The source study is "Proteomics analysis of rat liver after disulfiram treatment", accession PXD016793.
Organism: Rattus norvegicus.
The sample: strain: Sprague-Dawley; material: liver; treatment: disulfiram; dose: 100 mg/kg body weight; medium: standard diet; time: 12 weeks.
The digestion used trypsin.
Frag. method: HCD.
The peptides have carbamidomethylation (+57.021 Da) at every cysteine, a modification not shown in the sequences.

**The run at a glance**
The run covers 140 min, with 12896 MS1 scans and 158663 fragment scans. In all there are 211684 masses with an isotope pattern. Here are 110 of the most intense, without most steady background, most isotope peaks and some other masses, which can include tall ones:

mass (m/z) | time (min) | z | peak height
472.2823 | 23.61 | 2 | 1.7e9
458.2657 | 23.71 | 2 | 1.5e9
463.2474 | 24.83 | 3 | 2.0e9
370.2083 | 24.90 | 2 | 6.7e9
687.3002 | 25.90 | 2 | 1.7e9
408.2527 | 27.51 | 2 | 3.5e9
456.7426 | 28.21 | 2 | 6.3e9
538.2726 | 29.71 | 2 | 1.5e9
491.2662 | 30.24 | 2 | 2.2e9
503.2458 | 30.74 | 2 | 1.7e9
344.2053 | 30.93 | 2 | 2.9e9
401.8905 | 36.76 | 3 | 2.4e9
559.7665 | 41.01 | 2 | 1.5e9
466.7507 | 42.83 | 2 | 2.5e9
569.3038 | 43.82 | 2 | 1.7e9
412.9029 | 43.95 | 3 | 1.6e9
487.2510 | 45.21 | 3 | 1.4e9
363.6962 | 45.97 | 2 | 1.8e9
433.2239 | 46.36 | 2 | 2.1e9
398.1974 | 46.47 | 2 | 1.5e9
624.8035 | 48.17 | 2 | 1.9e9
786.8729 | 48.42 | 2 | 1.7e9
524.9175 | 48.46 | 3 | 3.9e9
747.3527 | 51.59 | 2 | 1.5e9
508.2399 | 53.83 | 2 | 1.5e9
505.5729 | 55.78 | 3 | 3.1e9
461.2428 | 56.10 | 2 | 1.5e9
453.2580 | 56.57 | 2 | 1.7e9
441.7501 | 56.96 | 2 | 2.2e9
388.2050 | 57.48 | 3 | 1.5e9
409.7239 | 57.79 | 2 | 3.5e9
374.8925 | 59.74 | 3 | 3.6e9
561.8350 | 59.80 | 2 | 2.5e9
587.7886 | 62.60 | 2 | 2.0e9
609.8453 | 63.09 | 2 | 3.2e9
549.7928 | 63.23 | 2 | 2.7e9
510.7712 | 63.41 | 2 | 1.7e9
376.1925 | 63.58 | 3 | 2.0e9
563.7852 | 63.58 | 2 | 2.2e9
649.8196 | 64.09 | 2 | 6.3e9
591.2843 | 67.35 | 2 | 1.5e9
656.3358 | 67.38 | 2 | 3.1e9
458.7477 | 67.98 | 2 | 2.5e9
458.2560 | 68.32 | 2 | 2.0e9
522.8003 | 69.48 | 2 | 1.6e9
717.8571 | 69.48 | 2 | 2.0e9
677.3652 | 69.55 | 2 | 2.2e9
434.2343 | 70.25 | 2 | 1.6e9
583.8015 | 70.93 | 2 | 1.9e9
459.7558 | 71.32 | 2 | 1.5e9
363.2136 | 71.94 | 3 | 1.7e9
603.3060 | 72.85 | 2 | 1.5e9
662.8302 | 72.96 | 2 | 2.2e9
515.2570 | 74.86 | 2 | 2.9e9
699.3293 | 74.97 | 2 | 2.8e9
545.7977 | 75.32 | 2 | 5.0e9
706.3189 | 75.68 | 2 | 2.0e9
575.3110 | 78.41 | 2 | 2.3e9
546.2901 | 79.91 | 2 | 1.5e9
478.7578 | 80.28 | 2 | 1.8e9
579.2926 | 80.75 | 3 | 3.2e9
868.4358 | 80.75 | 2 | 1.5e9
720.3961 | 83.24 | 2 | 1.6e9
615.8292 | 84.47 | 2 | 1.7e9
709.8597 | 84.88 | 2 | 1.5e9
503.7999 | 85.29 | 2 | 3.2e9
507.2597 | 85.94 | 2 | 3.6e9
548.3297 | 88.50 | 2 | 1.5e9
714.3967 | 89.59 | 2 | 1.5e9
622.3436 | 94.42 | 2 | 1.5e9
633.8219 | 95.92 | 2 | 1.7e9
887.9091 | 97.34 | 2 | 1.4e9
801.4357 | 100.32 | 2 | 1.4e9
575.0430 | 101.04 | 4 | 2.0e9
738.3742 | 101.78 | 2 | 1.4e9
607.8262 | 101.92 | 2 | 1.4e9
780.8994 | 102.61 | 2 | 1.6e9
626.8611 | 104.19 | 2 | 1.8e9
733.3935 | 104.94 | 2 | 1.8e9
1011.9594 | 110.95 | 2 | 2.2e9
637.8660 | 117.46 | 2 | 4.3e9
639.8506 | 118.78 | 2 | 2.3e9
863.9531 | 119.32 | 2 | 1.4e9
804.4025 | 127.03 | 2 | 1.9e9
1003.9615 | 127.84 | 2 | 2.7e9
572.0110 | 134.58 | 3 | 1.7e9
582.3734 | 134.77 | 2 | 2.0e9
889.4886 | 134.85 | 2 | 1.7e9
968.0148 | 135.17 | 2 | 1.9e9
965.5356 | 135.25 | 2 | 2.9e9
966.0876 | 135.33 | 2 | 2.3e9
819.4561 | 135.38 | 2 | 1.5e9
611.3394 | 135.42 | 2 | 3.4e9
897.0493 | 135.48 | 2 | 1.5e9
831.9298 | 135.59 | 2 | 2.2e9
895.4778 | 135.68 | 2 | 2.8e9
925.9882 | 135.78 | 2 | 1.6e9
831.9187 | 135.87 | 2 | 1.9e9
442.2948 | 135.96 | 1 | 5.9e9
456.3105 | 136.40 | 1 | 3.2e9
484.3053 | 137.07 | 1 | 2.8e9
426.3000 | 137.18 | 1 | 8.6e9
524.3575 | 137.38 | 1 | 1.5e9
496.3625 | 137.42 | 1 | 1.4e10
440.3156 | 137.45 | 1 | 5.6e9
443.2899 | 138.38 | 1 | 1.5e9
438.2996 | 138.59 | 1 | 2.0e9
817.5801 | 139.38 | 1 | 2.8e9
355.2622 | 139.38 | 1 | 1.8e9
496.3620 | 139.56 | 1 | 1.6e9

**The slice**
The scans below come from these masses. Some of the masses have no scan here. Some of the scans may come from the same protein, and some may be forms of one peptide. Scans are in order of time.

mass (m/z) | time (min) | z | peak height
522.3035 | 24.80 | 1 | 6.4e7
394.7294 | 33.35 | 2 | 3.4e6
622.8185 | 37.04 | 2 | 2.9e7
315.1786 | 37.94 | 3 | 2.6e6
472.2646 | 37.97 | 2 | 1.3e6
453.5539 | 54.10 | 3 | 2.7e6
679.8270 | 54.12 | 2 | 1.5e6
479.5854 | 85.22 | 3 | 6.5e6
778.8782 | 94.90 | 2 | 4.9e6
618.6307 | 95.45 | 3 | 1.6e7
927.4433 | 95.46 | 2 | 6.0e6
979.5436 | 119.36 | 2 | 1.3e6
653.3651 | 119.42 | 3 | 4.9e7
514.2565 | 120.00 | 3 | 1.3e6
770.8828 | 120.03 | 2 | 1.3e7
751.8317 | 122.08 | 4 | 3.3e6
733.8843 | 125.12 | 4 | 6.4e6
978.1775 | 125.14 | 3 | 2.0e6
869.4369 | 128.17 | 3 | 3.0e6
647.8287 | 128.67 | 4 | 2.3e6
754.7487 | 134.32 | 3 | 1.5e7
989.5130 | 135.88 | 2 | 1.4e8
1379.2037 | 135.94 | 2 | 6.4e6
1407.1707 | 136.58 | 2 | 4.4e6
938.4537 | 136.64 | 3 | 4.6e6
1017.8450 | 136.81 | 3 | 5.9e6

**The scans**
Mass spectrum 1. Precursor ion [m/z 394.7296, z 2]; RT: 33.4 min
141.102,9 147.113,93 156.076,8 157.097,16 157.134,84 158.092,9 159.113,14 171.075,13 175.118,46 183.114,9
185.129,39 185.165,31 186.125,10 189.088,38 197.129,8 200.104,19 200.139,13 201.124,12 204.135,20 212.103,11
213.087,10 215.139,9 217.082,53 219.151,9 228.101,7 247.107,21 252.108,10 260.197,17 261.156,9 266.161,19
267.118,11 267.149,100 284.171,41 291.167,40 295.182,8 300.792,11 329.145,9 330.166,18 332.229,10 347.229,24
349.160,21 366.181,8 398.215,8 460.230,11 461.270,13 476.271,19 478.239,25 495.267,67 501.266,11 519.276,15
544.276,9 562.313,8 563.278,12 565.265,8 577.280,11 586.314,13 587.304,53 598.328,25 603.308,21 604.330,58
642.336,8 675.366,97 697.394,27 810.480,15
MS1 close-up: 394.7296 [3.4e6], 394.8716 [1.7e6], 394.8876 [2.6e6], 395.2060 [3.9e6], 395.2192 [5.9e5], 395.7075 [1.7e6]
Proposed peptides: {"LAQESLK": 0.99}
Protein: Apolipoprotein A-V (Apoa5, Q9QUH3) (or a close relative)
Assignments:
147.113  y1
260.197  y2
347.229  y3
476.271  y4
604.330  y5
675.366  y6
185.129  b2
586.314  y5-18
587.304  y5-17
157.134  a2
329.145  int AQE
330.166  int ESL
Another precursor seems to contribute: GVSEIVHEGKK [z=3] - b2 157.097, y3 332.229, y4 461.270, y5 598.328, y6 697.394, y7 810.480

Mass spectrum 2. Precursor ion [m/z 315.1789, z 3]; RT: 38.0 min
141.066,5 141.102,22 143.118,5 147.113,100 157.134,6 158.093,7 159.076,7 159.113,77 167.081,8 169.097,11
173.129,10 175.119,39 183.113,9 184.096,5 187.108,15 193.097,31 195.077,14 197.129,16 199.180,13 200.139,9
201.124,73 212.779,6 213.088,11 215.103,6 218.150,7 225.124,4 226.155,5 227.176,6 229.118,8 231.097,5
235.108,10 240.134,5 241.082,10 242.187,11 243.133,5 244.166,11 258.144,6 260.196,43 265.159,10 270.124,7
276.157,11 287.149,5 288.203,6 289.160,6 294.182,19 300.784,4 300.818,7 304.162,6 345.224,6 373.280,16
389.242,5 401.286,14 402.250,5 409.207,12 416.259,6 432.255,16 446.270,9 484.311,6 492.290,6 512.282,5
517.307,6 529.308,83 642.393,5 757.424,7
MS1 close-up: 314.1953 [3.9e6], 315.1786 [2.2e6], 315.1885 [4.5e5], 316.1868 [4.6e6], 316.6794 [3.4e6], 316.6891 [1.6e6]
Proposed peptides: {"SVDIPKER": 0.99}
Protein: Isoamyl acetate-hydrolyzing esterase 1 homolog (Iah1, Q711G3)
Assignments:
175.119  y1
304.162  y2
432.255  y3
529.308  y4
265.159  y4^2+
642.393  y5
757.424  y6
187.108  b2
158.093  y1-17
512.282  y4-17
169.097  b2-18
159.113  a2

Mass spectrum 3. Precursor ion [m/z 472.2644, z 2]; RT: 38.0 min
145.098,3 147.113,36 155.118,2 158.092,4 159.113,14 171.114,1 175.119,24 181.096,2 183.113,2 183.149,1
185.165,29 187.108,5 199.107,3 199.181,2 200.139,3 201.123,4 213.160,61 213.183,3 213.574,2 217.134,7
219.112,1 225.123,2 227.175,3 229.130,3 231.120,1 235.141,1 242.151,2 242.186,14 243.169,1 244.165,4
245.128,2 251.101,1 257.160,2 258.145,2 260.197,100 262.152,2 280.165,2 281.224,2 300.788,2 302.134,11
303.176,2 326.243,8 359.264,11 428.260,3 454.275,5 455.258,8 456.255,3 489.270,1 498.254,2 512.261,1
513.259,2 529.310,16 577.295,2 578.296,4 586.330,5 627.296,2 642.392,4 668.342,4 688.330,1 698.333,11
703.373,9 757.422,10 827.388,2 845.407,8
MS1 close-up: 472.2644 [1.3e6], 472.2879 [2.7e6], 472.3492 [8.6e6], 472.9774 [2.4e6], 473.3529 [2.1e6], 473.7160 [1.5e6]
The same neutral mass as scan 2, at another charge and at about the same time. The peaks in common include that scan's b2, y1, y4, y5 and y6.
Proposed peptides: {"SVDIPKER": 0.90}
Protein: Isoamyl acetate-hydrolyzing esterase 1 homolog (Iah1, Q711G3)
Assignments:
175.119  y1
529.310  y4
642.392  y5
757.422  y6
187.108  b2
302.134  b3
158.092  y1-17
159.113  a2

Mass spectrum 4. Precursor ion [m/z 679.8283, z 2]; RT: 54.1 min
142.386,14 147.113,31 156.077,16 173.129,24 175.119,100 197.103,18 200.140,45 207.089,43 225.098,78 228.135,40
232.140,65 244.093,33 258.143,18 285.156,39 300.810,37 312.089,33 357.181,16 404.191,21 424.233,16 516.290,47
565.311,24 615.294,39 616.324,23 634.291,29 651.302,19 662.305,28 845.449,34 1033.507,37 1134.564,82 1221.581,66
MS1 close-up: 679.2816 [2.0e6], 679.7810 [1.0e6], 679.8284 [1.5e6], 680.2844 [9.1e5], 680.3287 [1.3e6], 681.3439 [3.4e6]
Proposed peptides: {"HSTGMTLDNINR": 0.99}
Protein: NADPH-dependent 3-demethoxyubiquinone 3-hydroxylase, mitochondrial (Coq7, Q63619)
Assignments:
175.119  y1
516.290  y4
845.449  y7
1033.507  y9
1134.564  y10
1221.581  y11
225.098  b2
207.089  b2-18
197.103  a2
200.140  int NI-28
228.135  int NI

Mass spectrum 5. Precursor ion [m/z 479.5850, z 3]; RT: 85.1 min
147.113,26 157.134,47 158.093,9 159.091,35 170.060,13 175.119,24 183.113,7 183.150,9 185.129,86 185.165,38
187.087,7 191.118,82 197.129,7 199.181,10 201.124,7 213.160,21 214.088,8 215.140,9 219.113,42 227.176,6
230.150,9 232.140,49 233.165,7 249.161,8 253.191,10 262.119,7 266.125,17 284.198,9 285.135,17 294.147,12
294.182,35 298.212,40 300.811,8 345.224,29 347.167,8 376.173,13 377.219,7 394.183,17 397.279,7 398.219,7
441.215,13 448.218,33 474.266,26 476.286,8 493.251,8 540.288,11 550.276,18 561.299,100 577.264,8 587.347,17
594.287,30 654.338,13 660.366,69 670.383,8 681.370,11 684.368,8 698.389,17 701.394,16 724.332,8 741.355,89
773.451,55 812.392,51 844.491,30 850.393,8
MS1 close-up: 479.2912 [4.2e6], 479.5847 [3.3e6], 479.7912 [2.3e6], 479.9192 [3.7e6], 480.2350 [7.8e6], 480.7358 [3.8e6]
Proposed peptides: {"HQQVGWNLEGLR": 0.99}
Protein: Apolipoprotein A-V (Apoa5, Q9QUH3)
Assignments:
175.119  y1
345.224  y3
474.266  y4
587.347  y5
294.182  y5^2+
701.394  y6
266.125  b2
394.183  b3
493.251  b4
550.276  b5
850.393  b7
158.093  y1-17
684.368  y6-17
376.173  b3-18
159.091  immonium W
Another precursor seems to contribute: IALVITDGR [z=2] - b2 185.129, y2 232.140, b3 298.212, y3 347.167, b4 397.279, y4 448.218, y5 561.299, y6 660.366, y7 773.451, y8 844.491

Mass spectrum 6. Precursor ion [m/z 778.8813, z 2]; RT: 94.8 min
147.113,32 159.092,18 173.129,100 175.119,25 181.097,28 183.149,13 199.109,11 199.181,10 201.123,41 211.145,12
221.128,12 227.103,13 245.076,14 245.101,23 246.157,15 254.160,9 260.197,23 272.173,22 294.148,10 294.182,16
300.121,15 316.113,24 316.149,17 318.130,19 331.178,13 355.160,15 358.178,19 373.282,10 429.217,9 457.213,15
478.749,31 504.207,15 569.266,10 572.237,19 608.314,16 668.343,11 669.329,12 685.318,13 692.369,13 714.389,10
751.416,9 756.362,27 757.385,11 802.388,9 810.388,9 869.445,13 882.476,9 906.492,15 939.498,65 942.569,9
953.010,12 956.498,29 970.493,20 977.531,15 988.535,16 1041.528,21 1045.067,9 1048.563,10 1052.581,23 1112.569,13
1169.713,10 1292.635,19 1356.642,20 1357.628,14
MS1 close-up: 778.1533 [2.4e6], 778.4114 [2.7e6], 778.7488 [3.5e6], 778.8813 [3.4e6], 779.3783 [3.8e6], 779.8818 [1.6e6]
Proposed peptides: {"TVDEAATLALDYM[Oxidation]K": 0.99}
Protein: Isoaspartyl peptidase/L-asparaginase (Asrgl1, Q8VI04)
Assignments:
147.113  y1
294.148  y2
457.213  y3
572.237  y4
685.318  y5
756.362  y6
869.445  y7
970.493  y8
1041.528  y9
1112.569  y10
1356.642  y12
201.123  b2
316.149  b3
906.492  y8-64
977.531  y9-64
1048.563  y10-64
1292.635  y12-64
569.266  b6-18
173.129  a2
316.113  int DEA
Another precursor seems to contribute: TSEWIGTLVEQHR [z=2] - y1 175.119, b3 318.130, b4 504.207, y5 668.343, y7 882.476, y8 939.498, y9 1052.581

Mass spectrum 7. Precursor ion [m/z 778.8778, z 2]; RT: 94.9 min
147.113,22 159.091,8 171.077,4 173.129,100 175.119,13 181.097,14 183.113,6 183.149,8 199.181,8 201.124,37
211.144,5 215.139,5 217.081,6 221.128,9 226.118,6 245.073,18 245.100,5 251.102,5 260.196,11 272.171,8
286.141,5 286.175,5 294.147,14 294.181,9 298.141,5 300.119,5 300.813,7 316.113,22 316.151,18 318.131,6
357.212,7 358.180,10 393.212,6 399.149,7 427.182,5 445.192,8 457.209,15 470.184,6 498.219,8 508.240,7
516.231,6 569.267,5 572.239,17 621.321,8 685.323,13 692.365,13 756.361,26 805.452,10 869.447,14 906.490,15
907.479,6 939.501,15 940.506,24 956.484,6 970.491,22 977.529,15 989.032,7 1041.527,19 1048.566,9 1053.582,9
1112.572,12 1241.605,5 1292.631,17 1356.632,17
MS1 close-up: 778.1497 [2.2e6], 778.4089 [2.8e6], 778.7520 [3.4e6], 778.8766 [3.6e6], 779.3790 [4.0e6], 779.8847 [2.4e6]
Same precursor as scan 6 and at about the same time. Shared peaks include that scan's y4, y5, y6, y7, y8, y9, y10 and y12.
Proposed peptides: {"TVDEAATLALDYM[Oxidation]K": 0.99}
Protein: Isoaspartyl peptidase/L-asparaginase (Asrgl1, Q8VI04)
Assignments:
147.113  y1
294.147  y2
457.209  y3
572.239  y4
685.323  y5
756.361  y6
869.447  y7
970.491  y8
1041.527  y9
1112.572  y10
1241.605  y11
1356.632  y12
201.124  b2
316.151  b3
445.192  b4
516.231  b5
393.212  y3-64
508.240  y4-64
621.321  y5-64
692.365  y6-64
805.452  y7-64
906.490  y8-64
977.529  y9-64
1048.566  y10-64
1292.631  y12-64
183.113  b2-18
298.141  b3-18
427.182  b4-18
498.219  b5-18
173.129  a2
215.139  int TL
286.175  int ATL
316.113  int DEA
357.212  int AATL

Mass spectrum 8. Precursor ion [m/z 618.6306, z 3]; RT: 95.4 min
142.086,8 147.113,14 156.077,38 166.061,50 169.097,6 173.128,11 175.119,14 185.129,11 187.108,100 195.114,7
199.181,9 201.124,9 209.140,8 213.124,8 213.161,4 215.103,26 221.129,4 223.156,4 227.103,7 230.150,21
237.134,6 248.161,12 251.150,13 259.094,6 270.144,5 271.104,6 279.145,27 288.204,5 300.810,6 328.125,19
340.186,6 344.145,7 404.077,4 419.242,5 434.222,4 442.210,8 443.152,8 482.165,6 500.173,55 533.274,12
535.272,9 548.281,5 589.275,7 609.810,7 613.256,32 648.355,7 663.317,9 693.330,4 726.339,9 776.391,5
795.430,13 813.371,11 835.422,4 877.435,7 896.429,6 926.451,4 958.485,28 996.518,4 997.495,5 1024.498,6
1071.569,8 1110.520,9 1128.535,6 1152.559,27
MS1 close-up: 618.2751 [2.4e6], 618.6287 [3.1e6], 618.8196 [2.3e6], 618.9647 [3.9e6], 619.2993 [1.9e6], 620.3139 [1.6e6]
Proposed peptides: {"DVEETKPELSLLGDGDH": 0.99}
Protein: Isoamyl acetate-hydrolyzing esterase 1 homolog (Iah1, Q711G3)
Assignments:
156.077  y1
271.104  y2
328.125  y3
443.152  y4
500.173  y5
613.256  y6
726.339  y7
813.371  y8
926.451  y9
1152.559  y11
215.103  b2
344.145  b3
1128.535  b10
482.165  y5-18
1110.520  b10-18
187.108  a2
173.128  int LS-28
201.124  int LS
227.103  int PE
230.150  int TK
259.094  int EE
340.186  int PEL

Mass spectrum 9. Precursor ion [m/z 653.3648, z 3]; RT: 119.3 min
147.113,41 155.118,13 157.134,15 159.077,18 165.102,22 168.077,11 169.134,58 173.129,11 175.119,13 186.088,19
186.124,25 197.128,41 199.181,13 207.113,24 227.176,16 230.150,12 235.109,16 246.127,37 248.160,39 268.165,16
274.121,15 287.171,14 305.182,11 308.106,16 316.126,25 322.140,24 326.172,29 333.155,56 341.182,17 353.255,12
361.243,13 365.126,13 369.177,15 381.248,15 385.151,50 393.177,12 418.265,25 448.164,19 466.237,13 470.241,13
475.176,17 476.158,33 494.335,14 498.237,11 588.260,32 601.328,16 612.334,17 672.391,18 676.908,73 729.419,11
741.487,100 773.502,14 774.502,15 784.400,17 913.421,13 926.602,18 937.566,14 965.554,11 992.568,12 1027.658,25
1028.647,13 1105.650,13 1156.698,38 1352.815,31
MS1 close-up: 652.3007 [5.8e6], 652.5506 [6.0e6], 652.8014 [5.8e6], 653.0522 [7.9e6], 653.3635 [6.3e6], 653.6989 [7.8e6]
Proposed peptides: {"QGFCIPVETGKPGLLLTK": 0.99}
Protein: Long-chain fatty acid transport protein 5 (Slc27a5, Q9ES38)
Assignments:
147.113  y1
248.160  y2
361.243  y3
741.487  y7
926.602  y9
1027.658  y10
1156.698  y11
1352.815  y13
676.908  y13^2+
186.088  b2
333.155  b3
230.150  y2-18
168.077  b2-18
316.126  b3-17
475.176  b4-18
476.158  b4-17
588.260  b5-18
913.421  b8-18
159.077  int TG
169.134  int PV-28
186.124  int GK
197.128  int PV
199.181  int LL-28
227.176  int LL
246.127  int CI-28
268.165  int PGL
274.121  int CI
287.171  int TGK
308.106  int FC
326.172  int PVE
365.126  int GFC
381.248  int PGLL
470.241  int CIPV
494.335  int PGLLL
612.334  int PVETGK

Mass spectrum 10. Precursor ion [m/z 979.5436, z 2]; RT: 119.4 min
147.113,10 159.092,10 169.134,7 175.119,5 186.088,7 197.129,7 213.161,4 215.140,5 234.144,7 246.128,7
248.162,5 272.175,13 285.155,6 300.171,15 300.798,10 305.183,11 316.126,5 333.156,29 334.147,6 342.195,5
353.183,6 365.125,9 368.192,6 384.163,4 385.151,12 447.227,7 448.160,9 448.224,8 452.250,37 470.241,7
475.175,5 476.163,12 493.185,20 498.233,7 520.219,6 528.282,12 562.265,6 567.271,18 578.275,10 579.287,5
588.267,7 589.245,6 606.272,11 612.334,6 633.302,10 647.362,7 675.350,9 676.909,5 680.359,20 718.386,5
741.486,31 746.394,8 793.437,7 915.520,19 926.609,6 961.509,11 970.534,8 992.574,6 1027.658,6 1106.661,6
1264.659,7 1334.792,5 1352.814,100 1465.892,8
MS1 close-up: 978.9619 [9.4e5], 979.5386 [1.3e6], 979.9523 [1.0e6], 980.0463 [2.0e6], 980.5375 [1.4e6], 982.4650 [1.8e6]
The same neutral mass as scan 9, at another charge and at about the same time. Recurring here: scan 9's b3, y1, y2, y7, y9, y10, y13 and y13^2+.
Proposed peptides: {"QGFCIPVETGKPGLLLTK": 0.99}
Protein: Long-chain fatty acid transport protein 5 (Slc27a5, Q9ES38)
Assignments:
147.113  y1
248.162  y2
741.486  y7
926.609  y9
1027.658  y10
1352.814  y13
676.909  y13^2+
1465.892  y14
915.520  y17^2+
186.088  b2
333.156  b3
493.185  b4
606.272  b5
1334.792  y13-18
316.126  b3-17
475.175  b4-18
476.163  b4-17
588.267  b5-18
589.245  b5-17
578.275  a5
970.534  prec-18^2+
169.134  int PV-28
197.129  int PV
215.140  int LT
365.125  int GFC
470.241  int CIPV
612.334  int PVETGK

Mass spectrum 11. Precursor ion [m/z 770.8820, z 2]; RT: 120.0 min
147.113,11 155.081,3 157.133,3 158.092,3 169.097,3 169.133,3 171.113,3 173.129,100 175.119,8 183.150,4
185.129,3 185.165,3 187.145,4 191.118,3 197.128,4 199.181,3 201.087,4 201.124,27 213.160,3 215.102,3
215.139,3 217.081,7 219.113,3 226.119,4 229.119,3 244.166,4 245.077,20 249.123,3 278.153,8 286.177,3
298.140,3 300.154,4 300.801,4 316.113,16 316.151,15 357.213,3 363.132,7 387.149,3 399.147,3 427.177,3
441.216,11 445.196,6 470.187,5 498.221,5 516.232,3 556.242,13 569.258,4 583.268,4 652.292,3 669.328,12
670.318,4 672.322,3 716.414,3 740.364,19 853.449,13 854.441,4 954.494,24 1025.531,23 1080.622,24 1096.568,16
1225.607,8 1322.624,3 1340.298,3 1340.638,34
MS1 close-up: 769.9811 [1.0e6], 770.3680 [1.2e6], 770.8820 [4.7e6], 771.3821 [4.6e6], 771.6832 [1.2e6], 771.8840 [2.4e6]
Relative to scan 7, the neutral mass is about 15.99 Da lighter. Recurring here: that scan's b2, b3, b4, b5 and y1. Moved by the same mass: that scan's y2 to 278.153, y3 to 441.216, y4 to 556.242, y5 to 669.328, y6 to 740.364.
Proposed peptides: {"TVDEAATLALDYMK": 0.99}
Protein: Isoaspartyl peptidase/L-asparaginase (Asrgl1, Q8VI04)
Assignments:
147.113  y1
278.153  y2
441.216  y3
556.242  y4
669.328  y5
740.364  y6
853.449  y7
954.494  y8
1025.531  y9
1096.568  y10
1225.607  y11
1340.638  y12
201.124  b2
316.151  b3
445.196  b4
516.232  b5
652.292  y5-17
1322.624  y12-18
298.140  b3-18
427.177  b4-18
498.221  b5-18
569.258  b6-18
173.129  a2
157.133  int LA-28
185.129  int LA
187.145  int TL-28
197.128  int TL-18
201.087  int EA
215.102  int VD
215.139  int TL
217.081  int DE-28
229.119  int LD
245.077  int DE
286.177  int ATL
300.154  int ALD
316.113  int DEA
357.213  int AATL
387.149  int DEAA

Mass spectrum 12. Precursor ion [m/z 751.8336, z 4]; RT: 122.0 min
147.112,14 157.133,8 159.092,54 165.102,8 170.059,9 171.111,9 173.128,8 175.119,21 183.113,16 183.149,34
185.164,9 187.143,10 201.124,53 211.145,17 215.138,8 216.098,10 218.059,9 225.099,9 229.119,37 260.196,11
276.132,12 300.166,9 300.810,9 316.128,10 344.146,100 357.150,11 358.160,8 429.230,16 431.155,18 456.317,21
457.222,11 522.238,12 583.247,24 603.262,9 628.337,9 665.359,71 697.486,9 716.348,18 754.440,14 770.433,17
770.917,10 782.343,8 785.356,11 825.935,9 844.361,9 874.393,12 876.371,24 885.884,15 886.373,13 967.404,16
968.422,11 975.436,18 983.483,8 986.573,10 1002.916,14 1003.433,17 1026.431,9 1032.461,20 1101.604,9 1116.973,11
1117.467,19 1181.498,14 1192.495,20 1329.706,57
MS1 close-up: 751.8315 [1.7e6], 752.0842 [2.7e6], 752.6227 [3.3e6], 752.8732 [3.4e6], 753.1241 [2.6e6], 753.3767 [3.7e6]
Proposed peptides: {"LDDLWEDIAYGLHDQGHSQNNPEGHSG": 0.90}
Protein: Apolipoprotein A-V (Apoa5, Q9QUH3)
Assignments:
357.150  y4
583.247  y6
1026.431  y10
885.884  y17^2+
967.404  y18^2+
1002.916  y19^2+
1116.973  y21^2+
1181.498  y22^2+
229.119  b2
344.146  b3
457.222  b4
201.124  a2
429.230  a4
358.160  int EDI
431.155  int WED
159.092  immonium W
1117.467  y21^2+ iso1
Another precursor seems to contribute: KTEEDLCVGCFQPIPMDSSDLKPVLK [z=4] - y1 147.112, y2 260.196, y4 456.317, b5 603.262, b6 716.348, b7 876.371, b8 975.436, b9 1032.461, y10 1101.604, b10 1192.495, y12 1329.706

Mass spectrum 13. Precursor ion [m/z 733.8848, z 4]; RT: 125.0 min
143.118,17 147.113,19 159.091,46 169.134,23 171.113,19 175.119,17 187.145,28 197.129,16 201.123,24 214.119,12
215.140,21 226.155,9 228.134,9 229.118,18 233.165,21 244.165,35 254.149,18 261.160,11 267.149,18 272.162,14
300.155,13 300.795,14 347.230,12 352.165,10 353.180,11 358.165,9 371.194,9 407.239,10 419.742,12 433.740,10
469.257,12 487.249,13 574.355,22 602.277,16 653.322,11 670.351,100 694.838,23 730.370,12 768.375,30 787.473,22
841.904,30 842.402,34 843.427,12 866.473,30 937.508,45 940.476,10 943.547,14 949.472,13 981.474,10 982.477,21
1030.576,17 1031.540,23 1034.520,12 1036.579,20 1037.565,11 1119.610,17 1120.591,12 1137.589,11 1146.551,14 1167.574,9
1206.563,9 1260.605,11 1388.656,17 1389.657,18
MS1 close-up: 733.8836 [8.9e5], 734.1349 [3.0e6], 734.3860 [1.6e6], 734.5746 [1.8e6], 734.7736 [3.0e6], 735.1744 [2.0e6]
Proposed peptides: {"KGAGLENPVAVTIFFGANDSTLKDENPK": 0.99}
Protein: Isoamyl acetate-hydrolyzing esterase 1 homolog (Iah1, Q711G3)
Assignments:
147.113  y1
244.165  y2
487.249  y4
602.277  y5
730.370  y6
1031.540  y9
1260.605  y11
1388.656  y13
694.838  y13^2+
768.375  y14^2+
841.904  y15^2+
670.351  b7
866.473  b9
433.740  b9^2+
937.508  b10
469.257  b10^2+
1036.579  b11
226.155  y2-18
653.322  b7-17
1119.610  b12-18
1120.591  b12-17
143.118  int GL-28
169.134  int PV-28
171.113  int GL
187.145  int TI-28
197.129  int PV
201.123  int VT
215.140  int TI
233.165  int IF-28
254.149  int AVT-18
261.160  int IF
272.162  int AVT
300.155  int GLE
352.165  int FFG
371.194  int AGLE
842.402  y15^2+ iso1
1389.657  y13 iso1

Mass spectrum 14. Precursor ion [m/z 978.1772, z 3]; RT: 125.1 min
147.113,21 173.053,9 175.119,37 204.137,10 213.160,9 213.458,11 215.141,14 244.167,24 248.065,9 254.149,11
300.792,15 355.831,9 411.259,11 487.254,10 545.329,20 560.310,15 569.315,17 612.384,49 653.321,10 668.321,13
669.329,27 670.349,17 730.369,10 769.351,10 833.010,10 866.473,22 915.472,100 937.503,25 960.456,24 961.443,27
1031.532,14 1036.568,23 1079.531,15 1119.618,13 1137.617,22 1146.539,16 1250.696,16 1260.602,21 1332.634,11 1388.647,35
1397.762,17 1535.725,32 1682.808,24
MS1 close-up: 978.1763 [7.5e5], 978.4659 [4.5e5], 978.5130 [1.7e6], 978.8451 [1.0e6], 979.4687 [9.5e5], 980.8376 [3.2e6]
The same neutral mass as scan 13, at another charge and at about the same time. Recurring here: scan 13's b11, y1, y2, y4, y6, y9, y11 and y13.
Proposed peptides: {"KGAGLENPVAVTIFFGANDSTLKDENPK": 0.99}
Protein: Isoamyl acetate-hydrolyzing esterase 1 homolog (Iah1, Q711G3)
Assignments:
147.113  y1
244.167  y2
487.254  y4
730.369  y6
1031.532  y9
1260.602  y11
1388.647  y13
1535.725  y14
1682.808  y15
670.349  b7
866.473  b9
937.503  b10
1036.568  b11
1137.617  b12
569.315  b12^2+
1250.696  b13
1397.762  b14
653.321  b7-17
1119.618  b12-18
560.310  b12-18^2+

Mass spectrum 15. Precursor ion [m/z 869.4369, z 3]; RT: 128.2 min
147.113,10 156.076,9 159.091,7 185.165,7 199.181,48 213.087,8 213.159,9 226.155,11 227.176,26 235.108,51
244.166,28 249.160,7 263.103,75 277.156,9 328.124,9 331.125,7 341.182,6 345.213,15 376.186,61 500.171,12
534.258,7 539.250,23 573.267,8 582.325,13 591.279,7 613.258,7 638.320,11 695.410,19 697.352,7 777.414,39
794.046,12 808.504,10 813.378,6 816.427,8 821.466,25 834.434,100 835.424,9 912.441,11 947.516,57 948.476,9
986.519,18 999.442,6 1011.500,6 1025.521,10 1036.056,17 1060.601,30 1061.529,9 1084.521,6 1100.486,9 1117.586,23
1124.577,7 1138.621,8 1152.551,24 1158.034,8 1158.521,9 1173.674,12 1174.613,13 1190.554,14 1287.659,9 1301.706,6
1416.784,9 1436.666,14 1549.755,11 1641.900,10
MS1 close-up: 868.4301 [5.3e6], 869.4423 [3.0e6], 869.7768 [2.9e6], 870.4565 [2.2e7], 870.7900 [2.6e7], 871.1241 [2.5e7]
Against scan 8, this peptide measures about 752.42 Da heavier. Recurring here: that scan's y1, y3, y5, y6, y8 and y11.
Proposed peptides: {"LLPDWKDVEETKPELSLLGDGDH": 0.90}
Protein: Isoamyl acetate-hydrolyzing esterase 1 homolog (Iah1, Q711G3)
Assignments:
156.076  y1
328.124  y3
500.171  y5
613.258  y6
813.378  y8
1152.551  y11
1084.521  y19^2+
1190.554  y21^2+
794.046  y21^3+
227.176  b2
199.181  a2
159.091  immonium W

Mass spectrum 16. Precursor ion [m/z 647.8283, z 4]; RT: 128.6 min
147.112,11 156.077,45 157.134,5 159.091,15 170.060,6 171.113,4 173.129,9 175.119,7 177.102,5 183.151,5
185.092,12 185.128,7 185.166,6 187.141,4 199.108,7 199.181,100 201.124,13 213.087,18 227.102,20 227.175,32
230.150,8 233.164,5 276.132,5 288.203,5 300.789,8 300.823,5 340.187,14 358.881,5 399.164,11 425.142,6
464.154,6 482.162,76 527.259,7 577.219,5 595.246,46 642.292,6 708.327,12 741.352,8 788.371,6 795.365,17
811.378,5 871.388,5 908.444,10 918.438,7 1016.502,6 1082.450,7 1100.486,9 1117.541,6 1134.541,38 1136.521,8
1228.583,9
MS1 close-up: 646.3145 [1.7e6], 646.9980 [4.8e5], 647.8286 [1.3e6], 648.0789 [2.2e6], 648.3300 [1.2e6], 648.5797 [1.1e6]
Relative to scan 15, this peptide measures about 18.00 Da lighter. The peaks in common include that scan's b2 and y1. Shifted by that mass: scan 15's y5 to 482.162, y6 to 595.246, y8 to 795.365, y11 to 1134.541.
Proposed peptides: {"LLPDWKDVEETKPELSLLGD[Dehydrated]GDH": 0.50, "LLPDWKDVEETKPELSLLGDGD[Dehydrated]H": 0.40}
Protein: Isoamyl acetate-hydrolyzing esterase 1 homolog (Iah1, Q711G3)
Assignments for the first candidate:
156.077  y1
425.142  y4
482.162  y5
595.246  y6
708.327  y7
795.365  y8
908.444  y9
1134.541  y11
918.438  y17^2+
227.175  b2
464.154  y5-18
199.181  a2
171.113  int LG
173.129  int LS-28
185.092  int PD-28
199.108  int PE-28
201.124  int LS
213.087  int PD
227.102  int PE
230.150  int TK
340.187  int PEL
399.164  int PDW
527.259  int PDWK
642.292  int PDWKD
741.352  int PDWKDV
159.091  immonium W

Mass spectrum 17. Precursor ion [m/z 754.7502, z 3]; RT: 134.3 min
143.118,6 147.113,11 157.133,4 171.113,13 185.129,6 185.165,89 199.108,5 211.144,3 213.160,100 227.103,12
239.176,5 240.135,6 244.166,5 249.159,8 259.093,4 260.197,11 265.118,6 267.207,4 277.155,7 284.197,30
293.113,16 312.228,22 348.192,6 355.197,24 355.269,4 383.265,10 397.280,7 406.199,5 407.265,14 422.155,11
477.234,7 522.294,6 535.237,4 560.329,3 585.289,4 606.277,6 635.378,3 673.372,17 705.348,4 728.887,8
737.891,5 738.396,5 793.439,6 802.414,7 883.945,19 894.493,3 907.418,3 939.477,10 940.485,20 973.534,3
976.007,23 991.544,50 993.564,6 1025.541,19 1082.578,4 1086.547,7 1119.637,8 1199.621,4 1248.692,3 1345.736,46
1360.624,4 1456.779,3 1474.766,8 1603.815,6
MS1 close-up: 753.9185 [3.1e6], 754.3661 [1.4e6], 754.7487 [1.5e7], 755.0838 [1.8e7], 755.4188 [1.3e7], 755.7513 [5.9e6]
Proposed peptides: {"VLVALYEEPEKPTSALDFLK": 0.99}
Protein: RCG31143 (Mycbp, A6IS38)
Assignments:
147.113  y1
260.197  y2
407.265  y3
522.294  y4
635.378  y5
793.439  y7
894.493  y8
991.544  y9
1119.637  y10
560.329  y10^2+
1248.692  y11
1345.736  y12
673.372  y12^2+
1474.766  y13
737.891  y13^2+
1603.815  y14
802.414  y14^2+
883.945  y15^2+
940.485  y16^2+
976.007  y17^2+
1025.541  y18^2+
213.160  b2
312.228  b3
383.265  b4
973.534  y9-18
1456.779  y13-18
728.887  y13-18^2+
185.165  a2
355.269  a4
143.118  int VA-28
157.133  int AL-28
171.113  int VA
185.129  int AL
199.108  int PT
227.103  int EP
249.159  int LY-28
259.093  int EE
265.118  int YE-28
277.155  int LY
284.197  int LVA
293.113  int YE
348.192  int ALY
355.197  int PEK
397.280  int LVAL
406.199  int LYE
422.155  int YEE
477.234  int ALYE
535.237  int LYEE
585.289  int PTSALD
738.396  y13^2+ iso1

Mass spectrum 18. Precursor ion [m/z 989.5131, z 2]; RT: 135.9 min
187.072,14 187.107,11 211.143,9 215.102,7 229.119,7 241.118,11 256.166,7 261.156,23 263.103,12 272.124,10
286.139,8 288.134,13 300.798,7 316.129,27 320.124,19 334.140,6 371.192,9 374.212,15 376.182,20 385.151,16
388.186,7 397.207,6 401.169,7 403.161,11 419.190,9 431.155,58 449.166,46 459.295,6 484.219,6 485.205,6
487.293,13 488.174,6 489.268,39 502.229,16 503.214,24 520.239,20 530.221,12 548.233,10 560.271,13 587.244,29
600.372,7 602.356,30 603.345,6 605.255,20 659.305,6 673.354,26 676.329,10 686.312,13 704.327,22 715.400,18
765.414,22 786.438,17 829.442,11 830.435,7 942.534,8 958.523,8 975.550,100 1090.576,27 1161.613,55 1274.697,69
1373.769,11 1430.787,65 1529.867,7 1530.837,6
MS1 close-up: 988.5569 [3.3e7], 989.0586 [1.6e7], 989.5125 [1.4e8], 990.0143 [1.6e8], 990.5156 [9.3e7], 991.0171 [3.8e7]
Proposed peptides: {"EGFDVGVIADPLYILDNK": 0.99}
Protein: Long-chain fatty acid transport protein 5 (Slc27a5, Q9ES38)
Assignments:
261.156  y2
376.182  y3
489.268  y4
602.356  y5
765.414  y6
975.550  y8
1090.576  y9
1161.613  y10
1274.697  y11
1373.769  y12
1430.787  y13
1529.867  y14
187.072  b2
334.140  b3
449.166  b4
548.233  b5
605.255  b6
704.327  b7
958.523  y8-17
316.129  b3-18
431.155  b4-18
530.221  b5-18
587.244  b6-18
686.312  b7-18
520.239  a5
676.329  a7
187.107  int DV-28
211.143  int PL
215.102  int DV
229.119  int LD
256.166  int VGV
263.103  int FD
272.124  int DVG
320.124  int GFD
371.192  int DVGV
397.207  int IADP
419.190  int GFDV
487.293  int PLYI
600.372  int PLYIL
715.400  int PLYILD

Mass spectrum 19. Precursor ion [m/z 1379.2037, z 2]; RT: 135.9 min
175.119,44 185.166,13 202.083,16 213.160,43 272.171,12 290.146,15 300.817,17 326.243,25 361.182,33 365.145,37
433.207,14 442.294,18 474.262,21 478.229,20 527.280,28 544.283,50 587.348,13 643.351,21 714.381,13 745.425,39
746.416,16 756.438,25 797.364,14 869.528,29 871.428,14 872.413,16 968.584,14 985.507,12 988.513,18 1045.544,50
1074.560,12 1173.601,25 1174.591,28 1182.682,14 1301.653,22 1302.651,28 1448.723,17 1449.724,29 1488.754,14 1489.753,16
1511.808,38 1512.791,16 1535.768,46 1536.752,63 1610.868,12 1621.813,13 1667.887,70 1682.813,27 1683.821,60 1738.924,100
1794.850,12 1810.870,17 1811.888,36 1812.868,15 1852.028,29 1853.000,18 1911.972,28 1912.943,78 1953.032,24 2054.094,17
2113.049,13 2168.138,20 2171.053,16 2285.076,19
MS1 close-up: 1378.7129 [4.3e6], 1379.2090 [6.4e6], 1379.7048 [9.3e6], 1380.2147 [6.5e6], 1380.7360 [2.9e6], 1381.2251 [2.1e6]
Proposed peptides: {"VLLFGDSITQFSFQQ[Deamidated]GGWGTLLADR": 0.50, "VLLFGDSITQFSFQ[Deamidated]QGGWGTLLADR": 0.45}
Protein: Isoamyl acetate-hydrolyzing esterase 1 homolog (Iah1, Q711G3)
Assignments for the first candidate:
175.119  y1
290.146  y2
361.182  y3
474.262  y4
587.348  y5
745.425  y7
988.513  y9
1045.544  y10
1174.591  y11
1302.651  y12
1449.724  y13
1536.752  y14
1683.821  y15
1811.888  y16
1912.943  y17
2113.049  y19
2285.076  y21
213.160  b2
326.243  b3
2171.053  b20
1794.850  y16-17
714.381  b7-18
185.166  a2
433.207  int LFGD

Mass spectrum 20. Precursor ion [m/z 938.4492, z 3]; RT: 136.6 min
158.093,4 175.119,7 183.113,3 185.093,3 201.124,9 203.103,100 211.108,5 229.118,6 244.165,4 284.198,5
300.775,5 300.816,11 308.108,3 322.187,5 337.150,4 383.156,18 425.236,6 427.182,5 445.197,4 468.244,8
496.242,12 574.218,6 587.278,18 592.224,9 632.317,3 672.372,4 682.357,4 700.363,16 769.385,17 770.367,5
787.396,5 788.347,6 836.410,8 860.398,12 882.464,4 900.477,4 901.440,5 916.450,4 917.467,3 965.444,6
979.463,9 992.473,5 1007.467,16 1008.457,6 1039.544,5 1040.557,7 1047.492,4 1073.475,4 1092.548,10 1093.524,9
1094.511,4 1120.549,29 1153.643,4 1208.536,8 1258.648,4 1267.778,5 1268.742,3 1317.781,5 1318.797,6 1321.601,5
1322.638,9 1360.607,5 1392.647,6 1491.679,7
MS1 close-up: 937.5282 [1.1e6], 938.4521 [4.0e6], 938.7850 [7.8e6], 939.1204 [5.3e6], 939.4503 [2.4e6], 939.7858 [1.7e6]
Proposed peptides: {"[Gln->pyro-Glu]-QVGDLYYNTGDVLALDQEGFFYFR": 0.90}
Protein: Long-chain fatty acid transport protein 5 (Slc27a5, Q9ES38)
Assignments:
175.119  y1
322.187  y2
632.317  y4
836.410  y6
965.444  y7
1093.524  y8
1208.536  y9
1321.601  y10
1392.647  y11
211.108  b2
383.156  b4
496.242  b5
158.093  y1-17
183.113  a2
468.244  a5

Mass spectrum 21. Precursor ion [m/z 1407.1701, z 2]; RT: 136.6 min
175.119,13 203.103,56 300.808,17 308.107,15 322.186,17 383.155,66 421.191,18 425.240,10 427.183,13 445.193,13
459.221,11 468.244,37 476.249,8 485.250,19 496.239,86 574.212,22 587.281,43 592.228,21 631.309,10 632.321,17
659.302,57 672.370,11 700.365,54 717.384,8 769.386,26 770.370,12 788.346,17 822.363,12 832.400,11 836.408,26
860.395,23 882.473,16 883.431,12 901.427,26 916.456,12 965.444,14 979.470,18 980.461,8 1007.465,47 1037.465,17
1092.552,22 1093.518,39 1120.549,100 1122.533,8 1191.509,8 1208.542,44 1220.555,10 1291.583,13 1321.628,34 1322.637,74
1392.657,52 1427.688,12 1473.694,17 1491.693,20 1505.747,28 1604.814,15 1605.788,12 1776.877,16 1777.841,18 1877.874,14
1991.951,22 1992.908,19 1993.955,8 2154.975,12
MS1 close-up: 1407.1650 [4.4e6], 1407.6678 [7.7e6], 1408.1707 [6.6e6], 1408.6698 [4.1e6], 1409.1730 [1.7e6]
Same neutral mass as scan 20, in a different charge state and at about the same time. Recurring here: scan 20's y2, y4, y6, y7, y8, y9, y10 and y11.
Proposed peptides: {"[Gln->pyro-Glu]-QVGDLYYNTGDVLALDQEGFFYFR": 0.90}
Protein: Long-chain fatty acid transport protein 5 (Slc27a5, Q9ES38)
Assignments:
175.119  y1
322.186  y2
485.250  y3
632.321  y4
836.408  y6
965.444  y7
1093.518  y8
1208.542  y9
1321.628  y10
1392.657  y11
1505.747  y12
1604.814  y13
1776.877  y15
1877.874  y16
1991.951  y17
2154.975  y18
383.155  b4
496.239  b5
659.302  b6
822.363  b7
1037.465  b9
1605.788  b15
1191.509  b11-18
468.244  a5
631.309  a6

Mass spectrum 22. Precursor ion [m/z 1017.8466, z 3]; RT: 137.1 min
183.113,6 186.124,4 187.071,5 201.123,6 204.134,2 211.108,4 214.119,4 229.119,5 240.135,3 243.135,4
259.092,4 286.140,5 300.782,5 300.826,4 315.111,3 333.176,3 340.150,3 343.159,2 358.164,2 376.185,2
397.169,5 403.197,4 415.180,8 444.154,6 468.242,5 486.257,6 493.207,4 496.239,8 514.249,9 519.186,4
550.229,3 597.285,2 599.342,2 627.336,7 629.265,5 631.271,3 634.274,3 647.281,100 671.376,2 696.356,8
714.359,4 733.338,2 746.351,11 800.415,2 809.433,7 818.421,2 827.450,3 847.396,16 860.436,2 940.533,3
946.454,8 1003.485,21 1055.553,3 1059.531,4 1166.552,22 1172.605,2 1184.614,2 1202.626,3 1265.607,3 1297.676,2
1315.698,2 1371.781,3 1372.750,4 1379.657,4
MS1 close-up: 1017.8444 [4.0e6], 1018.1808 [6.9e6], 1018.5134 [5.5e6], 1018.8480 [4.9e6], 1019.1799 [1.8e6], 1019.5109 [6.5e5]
Proposed peptides: {"EVEGVLSILDFLEEVNVYGVTVPGCEGK": 0.99}
Protein: Long-chain fatty acid transport protein 5 (Slc27a5, Q9ES38)
Assignments:
204.134  y2
333.176  y3
493.207  y4
550.229  y5
647.281  y6
746.351  y7
847.396  y8
946.454  y9
1003.485  y10
1166.552  y11
1265.607  y12
1379.657  y13
229.119  b2
358.164  b3
415.180  b4
514.249  b5
627.336  b6
714.359  b7
827.450  b8
940.533  b9
1055.553  b10
1202.626  b11
1315.698  b12
186.124  y2-18
629.265  y6-18
211.108  b2-18
340.150  b3-18
397.169  b4-18
496.239  b5-18
696.356  b7-18
809.433  b8-18
1184.614  b11-18
201.123  a2
486.257  a5
599.342  a6
187.071  int EG
214.119  int VN
243.135  int LE
259.092  int EE
286.140  int VEG
315.111  int PGC
343.159  int EVN
376.185  int LDF
444.154  int PGCE

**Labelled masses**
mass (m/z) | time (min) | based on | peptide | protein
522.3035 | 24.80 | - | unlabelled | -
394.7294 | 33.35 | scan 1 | LAQESLK | Apoa5 (or a close relative)
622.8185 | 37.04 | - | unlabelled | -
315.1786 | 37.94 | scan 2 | SVDIPKER | Iah1
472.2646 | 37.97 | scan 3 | SVDIPKER | Iah1
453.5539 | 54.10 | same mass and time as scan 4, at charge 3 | HSTGMTLDNINR | Coq7
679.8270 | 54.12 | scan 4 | HSTGMTLDNINR | Coq7
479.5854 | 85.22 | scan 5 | HQQVGWNLEGLR | Apoa5
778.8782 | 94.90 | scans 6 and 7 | TVDEAATLALDYM[Oxidation]K | Asrgl1
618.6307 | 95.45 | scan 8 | DVEETKPELSLLGDGDH | Iah1
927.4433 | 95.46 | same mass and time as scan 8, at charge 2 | DVEETKPELSLLGDGDH | Iah1
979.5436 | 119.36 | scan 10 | QGFCIPVETGKPGLLLTK | Slc27a5
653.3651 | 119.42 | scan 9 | QGFCIPVETGKPGLLLTK | Slc27a5
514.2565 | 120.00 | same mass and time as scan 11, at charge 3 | TVDEAATLALDYMK | Asrgl1
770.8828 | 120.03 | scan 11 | TVDEAATLALDYMK | Asrgl1
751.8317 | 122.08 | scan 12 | LDDLWEDIAYGLHDQGHSQNNPEGHSG | Apoa5
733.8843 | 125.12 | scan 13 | KGAGLENPVAVTIFFGANDSTLKDENPK | Iah1
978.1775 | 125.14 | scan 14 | KGAGLENPVAVTIFFGANDSTLKDENPK | Iah1
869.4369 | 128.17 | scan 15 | LLPDWKDVEETKPELSLLGDGDH | Iah1
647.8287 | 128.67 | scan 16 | LLPDWKDVEETKPELSLLGD[Dehydrated]GDH (site uncertain) | Iah1
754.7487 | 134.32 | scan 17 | VLVALYEEPEKPTSALDFLK | Mycbp
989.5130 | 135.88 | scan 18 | EGFDVGVIADPLYILDNK | Slc27a5
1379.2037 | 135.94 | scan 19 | VLLFGDSITQFSFQQ[Deamidated]GGWGTLLADR (site uncertain) | Iah1
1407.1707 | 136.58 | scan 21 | [Gln->pyro-Glu]-QVGDLYYNTGDVLALDQEGFFYFR | Slc27a5
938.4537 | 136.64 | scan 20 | [Gln->pyro-Glu]-QVGDLYYNTGDVLALDQEGFFYFR | Slc27a5
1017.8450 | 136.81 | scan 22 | EVEGVLSILDFLEEVNVYGVTVPGCEGK | Slc27a5

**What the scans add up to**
- Scans 1, 5 and 12: 3 peptides of Apolipoprotein A-V (Apoa5, Q9QUH3). These scans cover residues 44-50, 110-121 and 341-367 of its 367 residues. 1 of the peptides could also come from a close relative.
- Scans 2, 3, 8, 13, 14, 15, 16 and 19: 5 peptides of Isoamyl acetate-hydrolyzing esterase 1 homolog (Iah1, Q711G3). These scans cover residues 18-42, 72-99, 120-127 and 227-249 of its 249 residues.
- Scans 9, 10, 18, 20, 21 and 22: 4 peptides of Long-chain fatty acid transport protein 5 (Slc27a5, Q9ES38). These scans cover residues 481-498, 525-548, 566-593 and 651-668 of its 690 residues.